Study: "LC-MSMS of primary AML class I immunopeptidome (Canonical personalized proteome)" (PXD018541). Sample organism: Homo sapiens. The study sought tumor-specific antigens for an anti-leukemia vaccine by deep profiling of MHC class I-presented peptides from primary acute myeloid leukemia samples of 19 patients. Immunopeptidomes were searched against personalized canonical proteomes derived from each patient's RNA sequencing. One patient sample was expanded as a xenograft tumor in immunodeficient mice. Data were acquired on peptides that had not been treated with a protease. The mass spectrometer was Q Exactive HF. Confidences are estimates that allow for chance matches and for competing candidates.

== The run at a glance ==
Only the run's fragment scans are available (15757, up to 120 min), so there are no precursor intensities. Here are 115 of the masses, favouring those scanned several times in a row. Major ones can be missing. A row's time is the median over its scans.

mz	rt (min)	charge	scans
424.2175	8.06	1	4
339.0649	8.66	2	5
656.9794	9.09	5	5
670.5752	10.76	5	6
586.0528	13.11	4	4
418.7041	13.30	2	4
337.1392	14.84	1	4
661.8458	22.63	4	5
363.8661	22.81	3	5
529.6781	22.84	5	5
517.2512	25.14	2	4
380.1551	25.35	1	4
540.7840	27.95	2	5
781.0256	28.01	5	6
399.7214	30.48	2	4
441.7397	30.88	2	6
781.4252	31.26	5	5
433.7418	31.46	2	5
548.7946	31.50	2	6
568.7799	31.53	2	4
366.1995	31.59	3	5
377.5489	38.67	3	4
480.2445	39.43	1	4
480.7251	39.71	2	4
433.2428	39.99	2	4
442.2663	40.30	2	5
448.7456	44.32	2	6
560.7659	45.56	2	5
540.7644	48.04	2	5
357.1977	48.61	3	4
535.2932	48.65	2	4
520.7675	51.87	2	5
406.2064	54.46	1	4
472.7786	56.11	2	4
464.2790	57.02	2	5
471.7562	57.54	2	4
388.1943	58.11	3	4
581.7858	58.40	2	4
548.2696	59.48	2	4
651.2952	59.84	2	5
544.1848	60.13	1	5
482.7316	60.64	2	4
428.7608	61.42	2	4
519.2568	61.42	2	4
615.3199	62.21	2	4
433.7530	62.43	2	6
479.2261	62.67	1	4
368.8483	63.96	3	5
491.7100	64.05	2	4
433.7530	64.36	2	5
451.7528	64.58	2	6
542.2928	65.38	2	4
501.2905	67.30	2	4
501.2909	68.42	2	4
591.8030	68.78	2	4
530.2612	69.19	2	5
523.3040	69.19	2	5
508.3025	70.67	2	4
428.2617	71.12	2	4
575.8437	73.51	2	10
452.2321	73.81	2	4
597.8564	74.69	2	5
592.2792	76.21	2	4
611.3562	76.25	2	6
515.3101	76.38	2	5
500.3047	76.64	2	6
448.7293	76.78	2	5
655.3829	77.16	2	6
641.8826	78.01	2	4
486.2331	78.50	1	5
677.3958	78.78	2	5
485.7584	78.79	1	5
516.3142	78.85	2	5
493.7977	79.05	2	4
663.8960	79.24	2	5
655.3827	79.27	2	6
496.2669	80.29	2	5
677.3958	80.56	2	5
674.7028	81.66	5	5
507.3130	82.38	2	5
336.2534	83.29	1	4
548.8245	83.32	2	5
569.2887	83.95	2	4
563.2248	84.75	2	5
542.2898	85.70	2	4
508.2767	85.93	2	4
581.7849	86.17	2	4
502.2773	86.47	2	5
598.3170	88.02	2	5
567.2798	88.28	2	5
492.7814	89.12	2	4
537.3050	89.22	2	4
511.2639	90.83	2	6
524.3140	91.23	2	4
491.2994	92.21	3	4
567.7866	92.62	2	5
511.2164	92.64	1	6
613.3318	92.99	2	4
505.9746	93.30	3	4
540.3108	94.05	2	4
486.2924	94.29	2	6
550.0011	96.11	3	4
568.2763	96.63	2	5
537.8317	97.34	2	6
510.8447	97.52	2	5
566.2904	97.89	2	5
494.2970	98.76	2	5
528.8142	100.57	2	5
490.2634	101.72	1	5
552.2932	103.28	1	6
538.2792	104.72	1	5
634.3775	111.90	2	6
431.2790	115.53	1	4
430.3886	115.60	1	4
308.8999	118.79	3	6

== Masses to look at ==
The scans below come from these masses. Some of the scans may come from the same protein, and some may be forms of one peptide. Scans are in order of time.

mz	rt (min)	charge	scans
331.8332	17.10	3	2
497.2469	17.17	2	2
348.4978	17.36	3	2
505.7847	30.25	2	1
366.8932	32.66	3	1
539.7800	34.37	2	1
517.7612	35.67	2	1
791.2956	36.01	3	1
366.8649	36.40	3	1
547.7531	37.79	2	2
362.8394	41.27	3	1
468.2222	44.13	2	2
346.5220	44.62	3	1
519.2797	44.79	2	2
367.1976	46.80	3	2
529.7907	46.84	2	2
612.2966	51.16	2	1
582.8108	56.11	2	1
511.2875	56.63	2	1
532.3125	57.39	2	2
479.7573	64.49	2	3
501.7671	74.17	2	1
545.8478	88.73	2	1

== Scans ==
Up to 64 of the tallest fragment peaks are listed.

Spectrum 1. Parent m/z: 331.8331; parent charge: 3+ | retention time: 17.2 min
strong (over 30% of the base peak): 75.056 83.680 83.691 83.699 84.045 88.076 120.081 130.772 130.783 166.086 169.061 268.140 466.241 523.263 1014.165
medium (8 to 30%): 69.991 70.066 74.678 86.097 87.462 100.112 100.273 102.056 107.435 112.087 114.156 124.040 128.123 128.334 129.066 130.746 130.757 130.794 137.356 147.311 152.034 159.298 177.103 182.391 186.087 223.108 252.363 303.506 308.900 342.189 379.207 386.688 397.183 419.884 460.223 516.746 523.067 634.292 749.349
Candidates, best first:
  GQREGSRGF [0.99]
Labelled peaks:
* 120.081 = immonium F
* 466.241 = y4
* 523.263 = y5
* 84.045 = immonium E-H2O
* 169.061 = b2-NH3
* 166.086 = y1
* 223.108 = y2
* 460.223 = y8-NH3(2+)
* 634.292 = y6-H2O
* 112.087 = immonium R-NH3
* 102.056 = immonium E
* 379.207 = y3
* 342.189 = b3
* 186.087 = b2

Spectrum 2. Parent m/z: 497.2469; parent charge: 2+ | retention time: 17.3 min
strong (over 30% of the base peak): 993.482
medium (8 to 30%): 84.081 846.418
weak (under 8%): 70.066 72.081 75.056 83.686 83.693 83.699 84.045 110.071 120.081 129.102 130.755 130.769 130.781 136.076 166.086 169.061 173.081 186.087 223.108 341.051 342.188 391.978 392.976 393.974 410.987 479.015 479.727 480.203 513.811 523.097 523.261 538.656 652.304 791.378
Same neutral mass as scan 1, in a different charge state and at about the same time. Shared peaks include that scan's b2, b3, y1, y2 and y5.
Candidates, best first:
  GQREGSRGF [0.90]
Labelled peaks:
* 993.482 = precursor
* 523.261 = y5
* 223.108 = y2
* 652.304 = y6
* 791.378 = y7-NH3
* 186.087 = b2
* 166.086 = y1
* 169.061 = b2-NH3
* 342.188 = b3
* 120.081 = immonium F
* 84.045 = immonium E-H2O

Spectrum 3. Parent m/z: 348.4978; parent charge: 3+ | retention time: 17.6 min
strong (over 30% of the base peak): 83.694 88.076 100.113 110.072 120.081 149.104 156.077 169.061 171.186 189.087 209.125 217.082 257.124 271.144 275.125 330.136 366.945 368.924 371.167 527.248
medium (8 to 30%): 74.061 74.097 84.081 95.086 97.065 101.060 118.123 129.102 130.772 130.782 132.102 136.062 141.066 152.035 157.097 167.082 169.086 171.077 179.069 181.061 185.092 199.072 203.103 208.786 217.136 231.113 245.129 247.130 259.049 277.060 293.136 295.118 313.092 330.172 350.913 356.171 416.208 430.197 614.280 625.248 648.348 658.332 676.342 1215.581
Candidates, best first:
  GQFPSPHHH [0.99]
Labelled peaks:
* 156.077 = y1
* 110.072 = immonium H
* 120.081 = immonium F
* 527.248 = y4
* 169.061 = b2-NH3
* 275.125 = y2-H2O
* 293.136 = y2
* 614.280 = y5
* 356.171 = y6(2+)
* 430.197 = y3

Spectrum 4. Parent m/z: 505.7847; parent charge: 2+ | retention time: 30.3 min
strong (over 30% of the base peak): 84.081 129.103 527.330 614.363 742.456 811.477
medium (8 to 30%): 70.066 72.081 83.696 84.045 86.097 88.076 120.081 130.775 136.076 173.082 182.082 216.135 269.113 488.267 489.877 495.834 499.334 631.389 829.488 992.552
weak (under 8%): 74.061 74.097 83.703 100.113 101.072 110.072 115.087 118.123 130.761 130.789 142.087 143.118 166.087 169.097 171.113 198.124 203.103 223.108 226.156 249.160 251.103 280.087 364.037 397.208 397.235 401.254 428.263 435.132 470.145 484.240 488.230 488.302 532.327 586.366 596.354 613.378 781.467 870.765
Candidates, best first:
  RASLVSKSY [0.99]
Labelled peaks:
* 527.330 = b5
* 84.081 = immonium K-NH3
* 742.456 = b7
* 614.363 = b6
* 811.477 = b8-H2O
* 269.113 = y2
* 86.097 = immonium L/I
* 829.488 = b8
* 182.082 = y1
* 136.076 = immonium Y
* 72.081 = immonium V
* 499.334 = a5
* 251.103 = y2-H2O
* 397.208 = y3
* 586.366 = a6
* 428.263 = b4
* 596.354 = b6-H2O
* 484.240 = y4

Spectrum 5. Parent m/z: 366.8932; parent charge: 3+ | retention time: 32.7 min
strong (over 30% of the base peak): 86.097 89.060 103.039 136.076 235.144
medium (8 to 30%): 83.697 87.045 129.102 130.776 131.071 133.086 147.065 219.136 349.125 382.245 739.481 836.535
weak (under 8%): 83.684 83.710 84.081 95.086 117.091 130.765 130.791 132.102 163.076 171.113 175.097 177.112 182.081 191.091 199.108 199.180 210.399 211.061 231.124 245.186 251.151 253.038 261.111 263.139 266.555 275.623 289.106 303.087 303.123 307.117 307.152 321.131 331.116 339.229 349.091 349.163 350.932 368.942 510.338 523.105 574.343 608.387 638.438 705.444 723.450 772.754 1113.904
Candidates, best first:
  VYPTKKHLI [0.99]
Labelled peaks:
* 136.076 = immonium Y
* 86.097 = immonium L/I
* 235.144 = a2
* 836.535 = y7
* 739.481 = y6
* 382.245 = y3
* 245.186 = y2
* 638.438 = y5
* 84.081 = immonium K-NH3
* 510.338 = y4
* 263.139 = b2
* 132.102 = y1
* 705.444 = internal PTKKHL

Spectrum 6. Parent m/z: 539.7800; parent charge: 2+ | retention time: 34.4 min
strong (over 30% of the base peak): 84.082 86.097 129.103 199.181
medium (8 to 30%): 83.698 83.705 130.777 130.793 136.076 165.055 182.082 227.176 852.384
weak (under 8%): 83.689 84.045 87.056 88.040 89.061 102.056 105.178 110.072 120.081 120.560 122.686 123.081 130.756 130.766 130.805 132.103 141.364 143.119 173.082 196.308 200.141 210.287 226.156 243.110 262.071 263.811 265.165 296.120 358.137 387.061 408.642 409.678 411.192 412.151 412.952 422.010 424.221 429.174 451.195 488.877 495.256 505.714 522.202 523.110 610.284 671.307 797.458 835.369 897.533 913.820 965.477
Candidates, best first:
  ILNQDAKNY [0.99]
Labelled peaks:
* 86.097 = immonium L/I
* 199.181 = a2
* 84.082 = immonium K-NH3
* 136.076 = immonium Y
* 852.384 = y7
* 182.082 = y1
* 227.176 = b2
* 296.120 = y2
* 610.284 = y5
* 243.110 = internal NQ
* 429.174 = internal NQDA
* 358.137 = internal NQD
* 965.477 = y8
* 200.141 = internal AK
* 495.256 = y4
* 87.056 = immonium N
* 835.369 = y7-NH3
* 424.221 = y3
* 84.045 = immonium Q-NH3
* 88.040 = immonium D

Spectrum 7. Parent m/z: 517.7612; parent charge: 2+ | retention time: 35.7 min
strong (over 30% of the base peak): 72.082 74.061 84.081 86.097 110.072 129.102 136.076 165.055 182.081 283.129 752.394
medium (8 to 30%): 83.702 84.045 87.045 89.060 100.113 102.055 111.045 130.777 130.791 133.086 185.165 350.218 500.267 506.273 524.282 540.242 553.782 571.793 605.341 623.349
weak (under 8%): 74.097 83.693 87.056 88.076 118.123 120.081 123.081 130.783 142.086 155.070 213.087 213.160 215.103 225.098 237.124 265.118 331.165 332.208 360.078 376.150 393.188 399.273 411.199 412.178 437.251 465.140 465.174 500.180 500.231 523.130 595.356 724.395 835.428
Candidates, best first:
  LVHSSVETY [0.99]
Labelled peaks:
* 182.081 = y1
* 136.076 = immonium Y
* 283.129 = y2
* 72.082 = immonium V
* 74.061 = immonium T
* 86.097 = immonium L/I
* 752.394 = b7
* 110.072 = immonium H
* 605.341 = b6-H2O
* 350.218 = b3
* 623.349 = b6
* 524.282 = b5
* 102.055 = immonium E
* 506.273 = b5-H2O
* 84.045 = immonium E-H2O
* 185.165 = a2
* 437.251 = b4
* 225.098 = internal HS
* 411.199 = internal VHSS
* 265.118 = y2-H2O
* 835.428 = b8-H2O
* 332.208 = b3-H2O
* 595.356 = a6
* 213.160 = b2
* 724.395 = a7

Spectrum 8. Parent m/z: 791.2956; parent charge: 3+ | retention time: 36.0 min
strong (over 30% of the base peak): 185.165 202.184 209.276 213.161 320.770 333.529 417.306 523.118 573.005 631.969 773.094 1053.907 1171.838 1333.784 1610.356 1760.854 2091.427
Candidates, best first: no reliable match

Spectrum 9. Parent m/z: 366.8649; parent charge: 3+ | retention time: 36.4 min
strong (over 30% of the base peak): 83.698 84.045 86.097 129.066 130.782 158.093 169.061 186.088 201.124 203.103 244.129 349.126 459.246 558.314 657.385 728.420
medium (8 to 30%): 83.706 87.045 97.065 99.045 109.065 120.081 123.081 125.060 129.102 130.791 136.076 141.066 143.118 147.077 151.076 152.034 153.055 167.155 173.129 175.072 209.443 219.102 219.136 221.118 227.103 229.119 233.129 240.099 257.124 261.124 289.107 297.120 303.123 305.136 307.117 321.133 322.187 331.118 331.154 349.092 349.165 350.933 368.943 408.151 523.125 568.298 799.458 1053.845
Candidates, best first:
  GQNAAVVHRF [0.99]
Labelled peaks:
* 558.314 = y4
* 186.088 = b2
* 459.246 = y3
* 728.420 = y6
* 657.385 = y5
* 169.061 = b2-NH3
* 158.093 = a2
* 84.045 = immonium Q-NH3
* 120.081 = immonium F
* 257.124 = internal NAA
* 322.187 = y2
* 799.458 = y7

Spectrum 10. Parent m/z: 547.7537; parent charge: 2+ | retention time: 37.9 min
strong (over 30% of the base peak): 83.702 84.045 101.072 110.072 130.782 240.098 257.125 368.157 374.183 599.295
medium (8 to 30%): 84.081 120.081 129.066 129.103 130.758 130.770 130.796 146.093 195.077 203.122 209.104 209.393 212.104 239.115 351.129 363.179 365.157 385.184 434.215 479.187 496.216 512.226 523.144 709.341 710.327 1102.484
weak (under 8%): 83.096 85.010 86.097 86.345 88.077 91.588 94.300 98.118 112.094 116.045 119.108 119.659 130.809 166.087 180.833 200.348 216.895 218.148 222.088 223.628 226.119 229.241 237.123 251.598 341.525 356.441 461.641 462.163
Candidates, best first:
  (pyro)-QQQQPQHAF [0.99]
Labelled peaks:
* 599.295 = y5
* 240.098 = b2
* 368.157 = b3
* 374.183 = y3
* 101.072 = immonium Q
* 84.045 = a1
* 110.072 = immonium H
* 257.125 = internal QQ
* 363.179 = internal PQH
* 351.129 = b3-NH3
* 434.215 = internal PQHA
* 209.104 = internal HA
* 385.184 = internal QQQ
* 120.081 = immonium F
* 710.327 = y6-NH3
* 496.216 = b4
* 212.104 = a2
* 479.187 = b4-NH3
* 166.087 = y1
* 222.088 = b2-H2O
* 226.119 = internal QP
* 237.123 = y2

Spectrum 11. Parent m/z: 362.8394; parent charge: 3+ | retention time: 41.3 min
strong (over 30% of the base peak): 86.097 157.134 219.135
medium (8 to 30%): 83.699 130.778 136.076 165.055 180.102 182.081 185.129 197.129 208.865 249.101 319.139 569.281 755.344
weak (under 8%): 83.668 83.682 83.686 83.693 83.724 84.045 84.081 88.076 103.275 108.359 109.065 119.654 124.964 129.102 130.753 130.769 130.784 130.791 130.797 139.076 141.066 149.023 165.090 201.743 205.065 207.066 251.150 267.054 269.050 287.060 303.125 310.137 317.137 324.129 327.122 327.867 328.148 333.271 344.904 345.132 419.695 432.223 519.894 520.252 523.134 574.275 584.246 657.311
Candidates, best first:
  ALM(ox)GEHIHY [0.99]
Labelled peaks:
* 86.097 = immonium L/I
* 157.134 = a2
* 136.076 = immonium Y
* 319.139 = y2
* 182.081 = y1
* 755.344 = y6
* 185.129 = b2
* 569.281 = y4
* 251.150 = internal HI
* 432.223 = y3
* 324.129 = internal GEH
* 328.148 = b6(2+)
* 205.065 = internal M(ox)G
* 84.045 = immonium E-H2O

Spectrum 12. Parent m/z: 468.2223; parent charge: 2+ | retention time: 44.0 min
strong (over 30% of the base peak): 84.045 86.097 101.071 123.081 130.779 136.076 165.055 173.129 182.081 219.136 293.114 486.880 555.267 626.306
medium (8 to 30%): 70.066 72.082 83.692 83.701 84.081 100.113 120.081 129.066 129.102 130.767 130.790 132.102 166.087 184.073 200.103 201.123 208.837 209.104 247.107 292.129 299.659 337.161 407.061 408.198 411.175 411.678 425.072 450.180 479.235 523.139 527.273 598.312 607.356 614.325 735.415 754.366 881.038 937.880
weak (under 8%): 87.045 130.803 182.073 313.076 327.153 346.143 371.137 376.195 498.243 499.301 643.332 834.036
Candidates, best first:
  GAAHAFAQY [0.99]
Labelled peaks:
* 182.081 = y1
* 136.076 = immonium Y
* 555.267 = b6
* 101.071 = a2
* 293.114 = y2-NH3
* 84.045 = immonium Q-NH3
* 626.306 = b7
* 408.198 = b5
* 120.081 = immonium F
* 200.103 = b3
* 292.129 = y2-H2O
* 337.161 = b4
* 598.312 = a7
* 527.273 = a6
* 754.366 = b8
* 129.066 = b2

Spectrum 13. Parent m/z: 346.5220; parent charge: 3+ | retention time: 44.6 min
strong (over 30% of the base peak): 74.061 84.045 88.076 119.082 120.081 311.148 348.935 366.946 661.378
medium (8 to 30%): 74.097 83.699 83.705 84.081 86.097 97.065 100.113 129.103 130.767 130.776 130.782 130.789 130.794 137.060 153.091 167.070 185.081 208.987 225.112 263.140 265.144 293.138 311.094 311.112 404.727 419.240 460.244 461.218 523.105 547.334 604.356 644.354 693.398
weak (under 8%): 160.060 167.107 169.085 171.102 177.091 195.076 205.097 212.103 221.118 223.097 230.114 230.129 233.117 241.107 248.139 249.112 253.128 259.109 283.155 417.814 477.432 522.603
Candidates, best first:
  TQFGGKRPF [0.99]
Labelled peaks:
* 74.061 = a1
* 661.378 = y6
* 120.081 = immonium F
* 84.045 = immonium Q-NH3
* 263.140 = y2
* 419.240 = y3
* 460.244 = y8-NH3(2+)
* 547.334 = y4
* 604.356 = y5
* 404.727 = y7(2+)
* 84.081 = immonium K-NH3
* 644.354 = y6-NH3
* 230.114 = b2
* 212.103 = b2-H2O

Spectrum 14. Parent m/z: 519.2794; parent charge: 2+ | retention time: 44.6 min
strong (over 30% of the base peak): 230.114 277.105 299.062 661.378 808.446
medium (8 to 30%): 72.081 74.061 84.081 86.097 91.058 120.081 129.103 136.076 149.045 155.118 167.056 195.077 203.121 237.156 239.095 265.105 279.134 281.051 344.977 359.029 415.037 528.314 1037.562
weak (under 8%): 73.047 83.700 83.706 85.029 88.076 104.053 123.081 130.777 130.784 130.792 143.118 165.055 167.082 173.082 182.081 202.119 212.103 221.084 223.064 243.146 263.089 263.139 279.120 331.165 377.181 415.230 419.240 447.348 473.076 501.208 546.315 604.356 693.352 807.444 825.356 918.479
The same neutral mass as scan 13, at another charge and at about the same time. Shared peaks include that scan's b2, y2, y3, y5 and y6.
Candidates, best first:
  TQFGGKRPF [0.99]
Labelled peaks:
* 808.446 = y7
* 230.114 = b2
* 661.378 = y6
* 74.061 = a1
* 84.081 = immonium K-NH3
* 120.081 = immonium F
* 604.356 = y5
* 212.103 = b2-H2O
* 263.139 = y2
* 202.119 = a2
* 377.181 = b3
* 243.146 = internal GGK
* 419.240 = y3

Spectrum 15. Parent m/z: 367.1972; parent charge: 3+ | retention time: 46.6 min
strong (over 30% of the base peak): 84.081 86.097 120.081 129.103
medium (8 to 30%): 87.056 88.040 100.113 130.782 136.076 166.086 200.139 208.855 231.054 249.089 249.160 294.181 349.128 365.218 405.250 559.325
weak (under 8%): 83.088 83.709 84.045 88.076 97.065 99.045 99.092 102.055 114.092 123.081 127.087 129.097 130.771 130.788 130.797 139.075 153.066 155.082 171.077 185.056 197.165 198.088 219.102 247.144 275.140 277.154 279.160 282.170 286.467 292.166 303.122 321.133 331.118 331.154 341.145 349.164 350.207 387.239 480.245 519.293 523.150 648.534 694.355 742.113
Candidates, best first:
  KYINTDAKF [0.99]
Labelled peaks:
* 84.081 = immonium K-NH3
* 120.081 = immonium F
* 86.097 = immonium L/I
* 136.076 = immonium Y
* 294.181 = y2
* 166.086 = y1
* 87.056 = immonium N
* 405.250 = b3
* 88.040 = immonium D
* 365.218 = y3
* 292.166 = b2
* 275.140 = b2-NH3
* 480.245 = y4
* 519.293 = b4
* 387.239 = b3-H2O
* 277.154 = y2-NH3

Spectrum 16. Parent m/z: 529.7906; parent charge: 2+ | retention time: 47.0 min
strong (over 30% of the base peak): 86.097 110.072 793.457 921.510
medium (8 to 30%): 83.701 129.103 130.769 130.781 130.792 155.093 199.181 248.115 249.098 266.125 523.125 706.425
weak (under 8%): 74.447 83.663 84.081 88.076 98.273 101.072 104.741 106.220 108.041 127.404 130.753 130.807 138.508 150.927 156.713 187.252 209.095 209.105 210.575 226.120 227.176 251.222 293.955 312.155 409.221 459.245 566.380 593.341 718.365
Candidates, best first:
  HQSLAIARY [0.99]
Labelled peaks:
* 110.072 = immonium H
* 793.457 = y7
* 921.510 = y8
* 86.097 = immonium L/I
* 266.125 = b2
* 249.098 = b2-NH3
* 248.115 = b2-H2O
* 706.425 = y6
* 409.221 = y3
* 593.341 = y5
* 101.072 = immonium Q

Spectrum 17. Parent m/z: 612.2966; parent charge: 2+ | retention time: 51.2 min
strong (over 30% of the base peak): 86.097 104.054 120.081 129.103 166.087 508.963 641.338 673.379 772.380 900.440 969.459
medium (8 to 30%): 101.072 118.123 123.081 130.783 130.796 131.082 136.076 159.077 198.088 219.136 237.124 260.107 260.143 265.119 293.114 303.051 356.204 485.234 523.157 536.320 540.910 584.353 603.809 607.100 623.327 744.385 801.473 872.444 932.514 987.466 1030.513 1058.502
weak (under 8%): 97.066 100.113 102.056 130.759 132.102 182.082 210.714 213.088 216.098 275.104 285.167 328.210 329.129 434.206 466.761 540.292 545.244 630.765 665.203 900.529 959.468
Candidates, best first:
  RQAPSTMQSAF [0.99]
Labelled peaks:
* 772.380 = b7
* 641.338 = b6
* 104.054 = immonium M
* 120.081 = immonium F
* 166.087 = y1
* 900.440 = b8
* 969.459 = b9-H2O
* 198.088 = internal QS-H2O
* 744.385 = a7
* 1058.502 = b10
* 987.466 = b9
* 623.327 = b6-H2O
* 237.124 = y2
* 356.204 = b3
* 101.072 = immonium Q
* 159.077 = internal SA
* 872.444 = a8
* 485.234 = b9-H2O(2+)
* 131.082 = internal SA-CO
* 1030.513 = a10
* 260.107 = internal MQ
* 540.292 = b5
* 545.244 = internal PSTMQ
* 328.210 = a3
* 434.206 = y4-H2O
* 285.167 = b2
* 216.098 = internal QS
Looks chimeric with: EYMKHTRLF, charge 2, m/z 612.81; its peaks: b2 293.114, y4 536.320, y5 673.379, y6 801.473, y7 932.514

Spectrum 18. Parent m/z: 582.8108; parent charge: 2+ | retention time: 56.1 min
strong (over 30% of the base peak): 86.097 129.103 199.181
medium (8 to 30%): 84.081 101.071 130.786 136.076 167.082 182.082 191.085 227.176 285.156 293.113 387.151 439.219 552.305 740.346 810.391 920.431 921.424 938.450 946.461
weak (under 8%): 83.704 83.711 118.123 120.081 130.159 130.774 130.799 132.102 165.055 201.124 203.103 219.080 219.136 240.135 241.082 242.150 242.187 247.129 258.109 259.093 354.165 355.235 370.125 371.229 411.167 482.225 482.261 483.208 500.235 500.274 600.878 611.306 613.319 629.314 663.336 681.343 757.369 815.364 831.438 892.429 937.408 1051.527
Candidates, best first:
  ILQEEIKEY [0.99]
Labelled peaks:
* 86.097 = immonium L/I
* 199.181 = a2
* 439.219 = y3
* 921.424 = y7-NH3
* 227.176 = b2
* 920.431 = y7-H2O
* 101.071 = immonium Q
* 810.391 = y6
* 182.082 = y1
* 136.076 = immonium Y
* 84.081 = immonium K-NH3
* 938.450 = y7
* 552.305 = y4
* 293.113 = y2-H2O
* 387.151 = internal QEE
* 242.150 = internal LQ
* 242.187 = internal IK
* 1051.527 = y8
* 500.235 = internal LQEE
* 241.082 = internal EE-H2O
* 681.343 = y5
* 258.109 = internal QE
* 259.093 = internal EE
* 500.274 = internal EEIK
* 371.229 = internal EIK
* 613.319 = b5
* 663.336 = y5-H2O
* 355.235 = b3

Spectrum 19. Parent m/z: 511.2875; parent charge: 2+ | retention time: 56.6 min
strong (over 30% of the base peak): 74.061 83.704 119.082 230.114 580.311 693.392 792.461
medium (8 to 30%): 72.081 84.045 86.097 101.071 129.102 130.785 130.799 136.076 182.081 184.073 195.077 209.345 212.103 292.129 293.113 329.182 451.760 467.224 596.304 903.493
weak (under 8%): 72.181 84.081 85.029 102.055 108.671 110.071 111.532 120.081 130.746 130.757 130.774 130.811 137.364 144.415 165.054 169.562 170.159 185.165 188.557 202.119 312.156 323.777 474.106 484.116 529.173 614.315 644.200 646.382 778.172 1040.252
Candidates, best first:
  TQVILREY [0.99]
Labelled peaks:
* 792.461 = y6
* 230.114 = b2
* 693.392 = y5
* 74.061 = a1
* 580.311 = y4
* 86.097 = immonium L/I
* 72.081 = immonium V
* 84.045 = immonium E-H2O
* 136.076 = immonium Y
* 293.113 = y2-H2O
* 329.182 = b3
* 101.071 = immonium Q
* 182.081 = y1
* 467.224 = y3
* 212.103 = b2-H2O
* 451.760 = y7-H2O(2+)
* 903.493 = y7-NH3
* 312.156 = b3-NH3
* 202.119 = a2
* 102.055 = immonium E

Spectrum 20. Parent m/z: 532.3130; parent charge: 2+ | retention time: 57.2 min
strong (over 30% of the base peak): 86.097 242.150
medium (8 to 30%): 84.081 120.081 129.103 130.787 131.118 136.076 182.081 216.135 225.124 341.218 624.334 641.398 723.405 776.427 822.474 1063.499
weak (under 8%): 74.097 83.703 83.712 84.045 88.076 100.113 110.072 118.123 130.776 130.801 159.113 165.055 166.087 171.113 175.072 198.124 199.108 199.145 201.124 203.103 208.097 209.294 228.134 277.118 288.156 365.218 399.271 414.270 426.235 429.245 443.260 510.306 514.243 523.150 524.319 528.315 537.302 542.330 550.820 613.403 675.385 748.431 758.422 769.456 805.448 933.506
Candidates, best first:
  IQVVSKNLY [0.99]
Labelled peaks:
* 86.097 = immonium L/I
* 242.150 = b2
* 822.474 = y7
* 723.405 = y6
* 84.081 = immonium K-NH3
* 136.076 = immonium Y
* 216.135 = internal SK
* 182.081 = y1
* 624.334 = y5
* 225.124 = b2-NH3
* 341.218 = b3
* 228.134 = internal QV
* 537.302 = y4
* 443.260 = internal SKNL
* 84.045 = immonium Q-NH3
* 805.448 = y7-NH3
* 429.245 = internal VSKN
* 199.145 = internal VV
* 933.506 = y8-NH3
* 414.270 = internal VVSK
* 198.124 = internal SK-H2O
* 769.456 = b7

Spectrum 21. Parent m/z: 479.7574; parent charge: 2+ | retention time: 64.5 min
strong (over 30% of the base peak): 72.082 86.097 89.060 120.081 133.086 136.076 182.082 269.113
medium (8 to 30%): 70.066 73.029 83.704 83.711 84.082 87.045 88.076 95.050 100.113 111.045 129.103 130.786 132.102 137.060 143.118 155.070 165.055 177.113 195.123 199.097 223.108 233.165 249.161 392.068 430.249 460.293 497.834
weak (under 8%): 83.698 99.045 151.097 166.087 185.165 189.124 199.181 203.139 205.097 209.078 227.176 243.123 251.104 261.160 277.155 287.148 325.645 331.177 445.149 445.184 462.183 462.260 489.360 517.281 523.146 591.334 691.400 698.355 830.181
Candidates, best first:
  FIKAMVSY [0.85]
  other [0.15]
Labelled peaks:
* 86.097 = immonium L/I
* 182.082 = y1
* 136.076 = immonium Y
* 269.113 = y2
* 120.081 = immonium F
* 72.082 = immonium V
* 84.082 = immonium K-NH3
* 233.165 = a2
* 430.249 = internal KAMV
* 460.293 = b4
* 251.104 = y2-H2O
* 698.355 = y6
* 591.334 = b5
* 261.160 = b2

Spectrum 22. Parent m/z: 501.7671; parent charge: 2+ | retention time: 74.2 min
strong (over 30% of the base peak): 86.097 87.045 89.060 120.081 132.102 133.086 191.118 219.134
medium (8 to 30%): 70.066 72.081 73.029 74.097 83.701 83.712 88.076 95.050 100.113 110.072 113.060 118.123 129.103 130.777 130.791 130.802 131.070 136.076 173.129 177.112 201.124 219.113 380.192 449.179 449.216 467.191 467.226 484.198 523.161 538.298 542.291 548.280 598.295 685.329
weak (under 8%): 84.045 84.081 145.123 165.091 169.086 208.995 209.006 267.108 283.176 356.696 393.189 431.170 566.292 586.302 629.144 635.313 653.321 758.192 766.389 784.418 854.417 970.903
Candidates, best first:
  AFLEHSVSL [0.99]
Labelled peaks:
* 191.118 = a2
* 86.097 = immonium L/I
* 120.081 = immonium F
* 219.134 = y2
* 132.102 = y1
* 219.113 = b2
* 72.081 = immonium V
* 110.072 = immonium H
* 201.124 = y2-H2O
* 467.226 = internal LEHS
* 685.329 = b6
* 542.291 = y5
* 598.295 = b5
* 380.192 = internal LEH
* 653.321 = y6-H2O
* 784.418 = y7
* 766.389 = b7-H2O
* 84.045 = immonium E-H2O

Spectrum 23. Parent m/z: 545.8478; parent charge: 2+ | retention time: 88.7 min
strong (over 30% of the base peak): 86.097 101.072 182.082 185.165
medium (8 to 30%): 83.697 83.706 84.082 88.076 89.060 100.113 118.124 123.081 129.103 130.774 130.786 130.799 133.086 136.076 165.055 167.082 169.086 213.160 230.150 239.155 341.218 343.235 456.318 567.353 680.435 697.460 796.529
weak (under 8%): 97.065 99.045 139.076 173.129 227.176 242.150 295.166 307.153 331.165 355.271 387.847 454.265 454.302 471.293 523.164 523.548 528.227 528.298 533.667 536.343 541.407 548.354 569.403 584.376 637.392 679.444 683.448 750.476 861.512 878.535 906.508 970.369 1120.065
Candidates, best first:
  VLQITKIIY [0.99]
Labelled peaks:
* 86.097 = immonium L/I
* 185.165 = a2
* 182.082 = y1
* 101.072 = immonium Q
* 213.160 = b2
* 796.529 = b7
* 456.318 = internal ITKI
* 136.076 = immonium Y
* 230.150 = internal TK
* 341.218 = b3
* 84.082 = immonium K-NH3
* 343.235 = internal ITK
* 750.476 = y6
* 242.150 = internal LQ
* 637.392 = y5
* 471.293 = internal QITK
* 295.166 = y2
* 683.448 = b6
* 861.512 = y7-NH3
* 454.302 = b4
* 878.535 = y7
* 227.176 = internal II
* 536.343 = y4
* 355.271 = internal KII

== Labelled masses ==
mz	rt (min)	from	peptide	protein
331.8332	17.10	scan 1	GQREGSRGF	DDX21
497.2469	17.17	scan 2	GQREGSRGF	DDX21
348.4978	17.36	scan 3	GQFPSPHHH	CITED2
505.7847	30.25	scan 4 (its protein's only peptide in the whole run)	RASLVSKSY	TOX (rests on one peptide)
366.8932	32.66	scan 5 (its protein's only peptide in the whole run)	VYPTKKHLI	NSMCE3 (rests on one peptide)
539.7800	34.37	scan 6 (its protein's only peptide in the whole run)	ILNQDAKNY	FNTA (rests on one peptide)
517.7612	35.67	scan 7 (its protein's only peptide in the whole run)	LVHSSVETY	DIP2A (rests on one peptide)
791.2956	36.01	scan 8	unassigned	-
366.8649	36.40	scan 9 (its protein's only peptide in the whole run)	GQNAAVVHRF	TOR1AIP1 (rests on one peptide)
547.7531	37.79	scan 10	(pyro)-QQQQPQHAF	CITED2
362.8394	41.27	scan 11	ALM(ox)GEHIHY	CITED2
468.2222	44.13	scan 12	GAAHAFAQY	CAPZA1 (or a close relative)
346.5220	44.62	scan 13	TQFGGKRPF	PSMA4
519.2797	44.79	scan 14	TQFGGKRPF	PSMA4
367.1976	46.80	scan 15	KYINTDAKF	TRPC4AP
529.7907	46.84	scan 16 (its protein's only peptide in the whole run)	HQSLAIARY	HPGDS (rests on one peptide)
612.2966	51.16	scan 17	RQAPSTMQSAF	GFI1B
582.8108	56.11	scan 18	ILQEEIKEY	RNF40
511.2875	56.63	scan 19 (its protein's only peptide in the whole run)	TQVILREY	ADCY3 (rests on one peptide)
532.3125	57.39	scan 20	IQVVSKNLY	POLR3A
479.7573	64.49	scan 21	FIKAMVSY	CNN2
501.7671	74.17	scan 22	AFLEHSVSL	GFI1B
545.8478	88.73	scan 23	VLQITKIIY	SLC25A46

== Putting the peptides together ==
- Scans 3, 10 and 11: 3 peptides of Cbp/p300-interacting transactivator 2 (CITED2, Q99967). These scans cover residues 31-48 and 50-58 of its 270 residues.
- Scans 17 and 22: 2 peptides of Zinc finger protein Gfi-1b (GFI1B, Q5VTD9). These scans cover residues 120-137 of its 330 residues.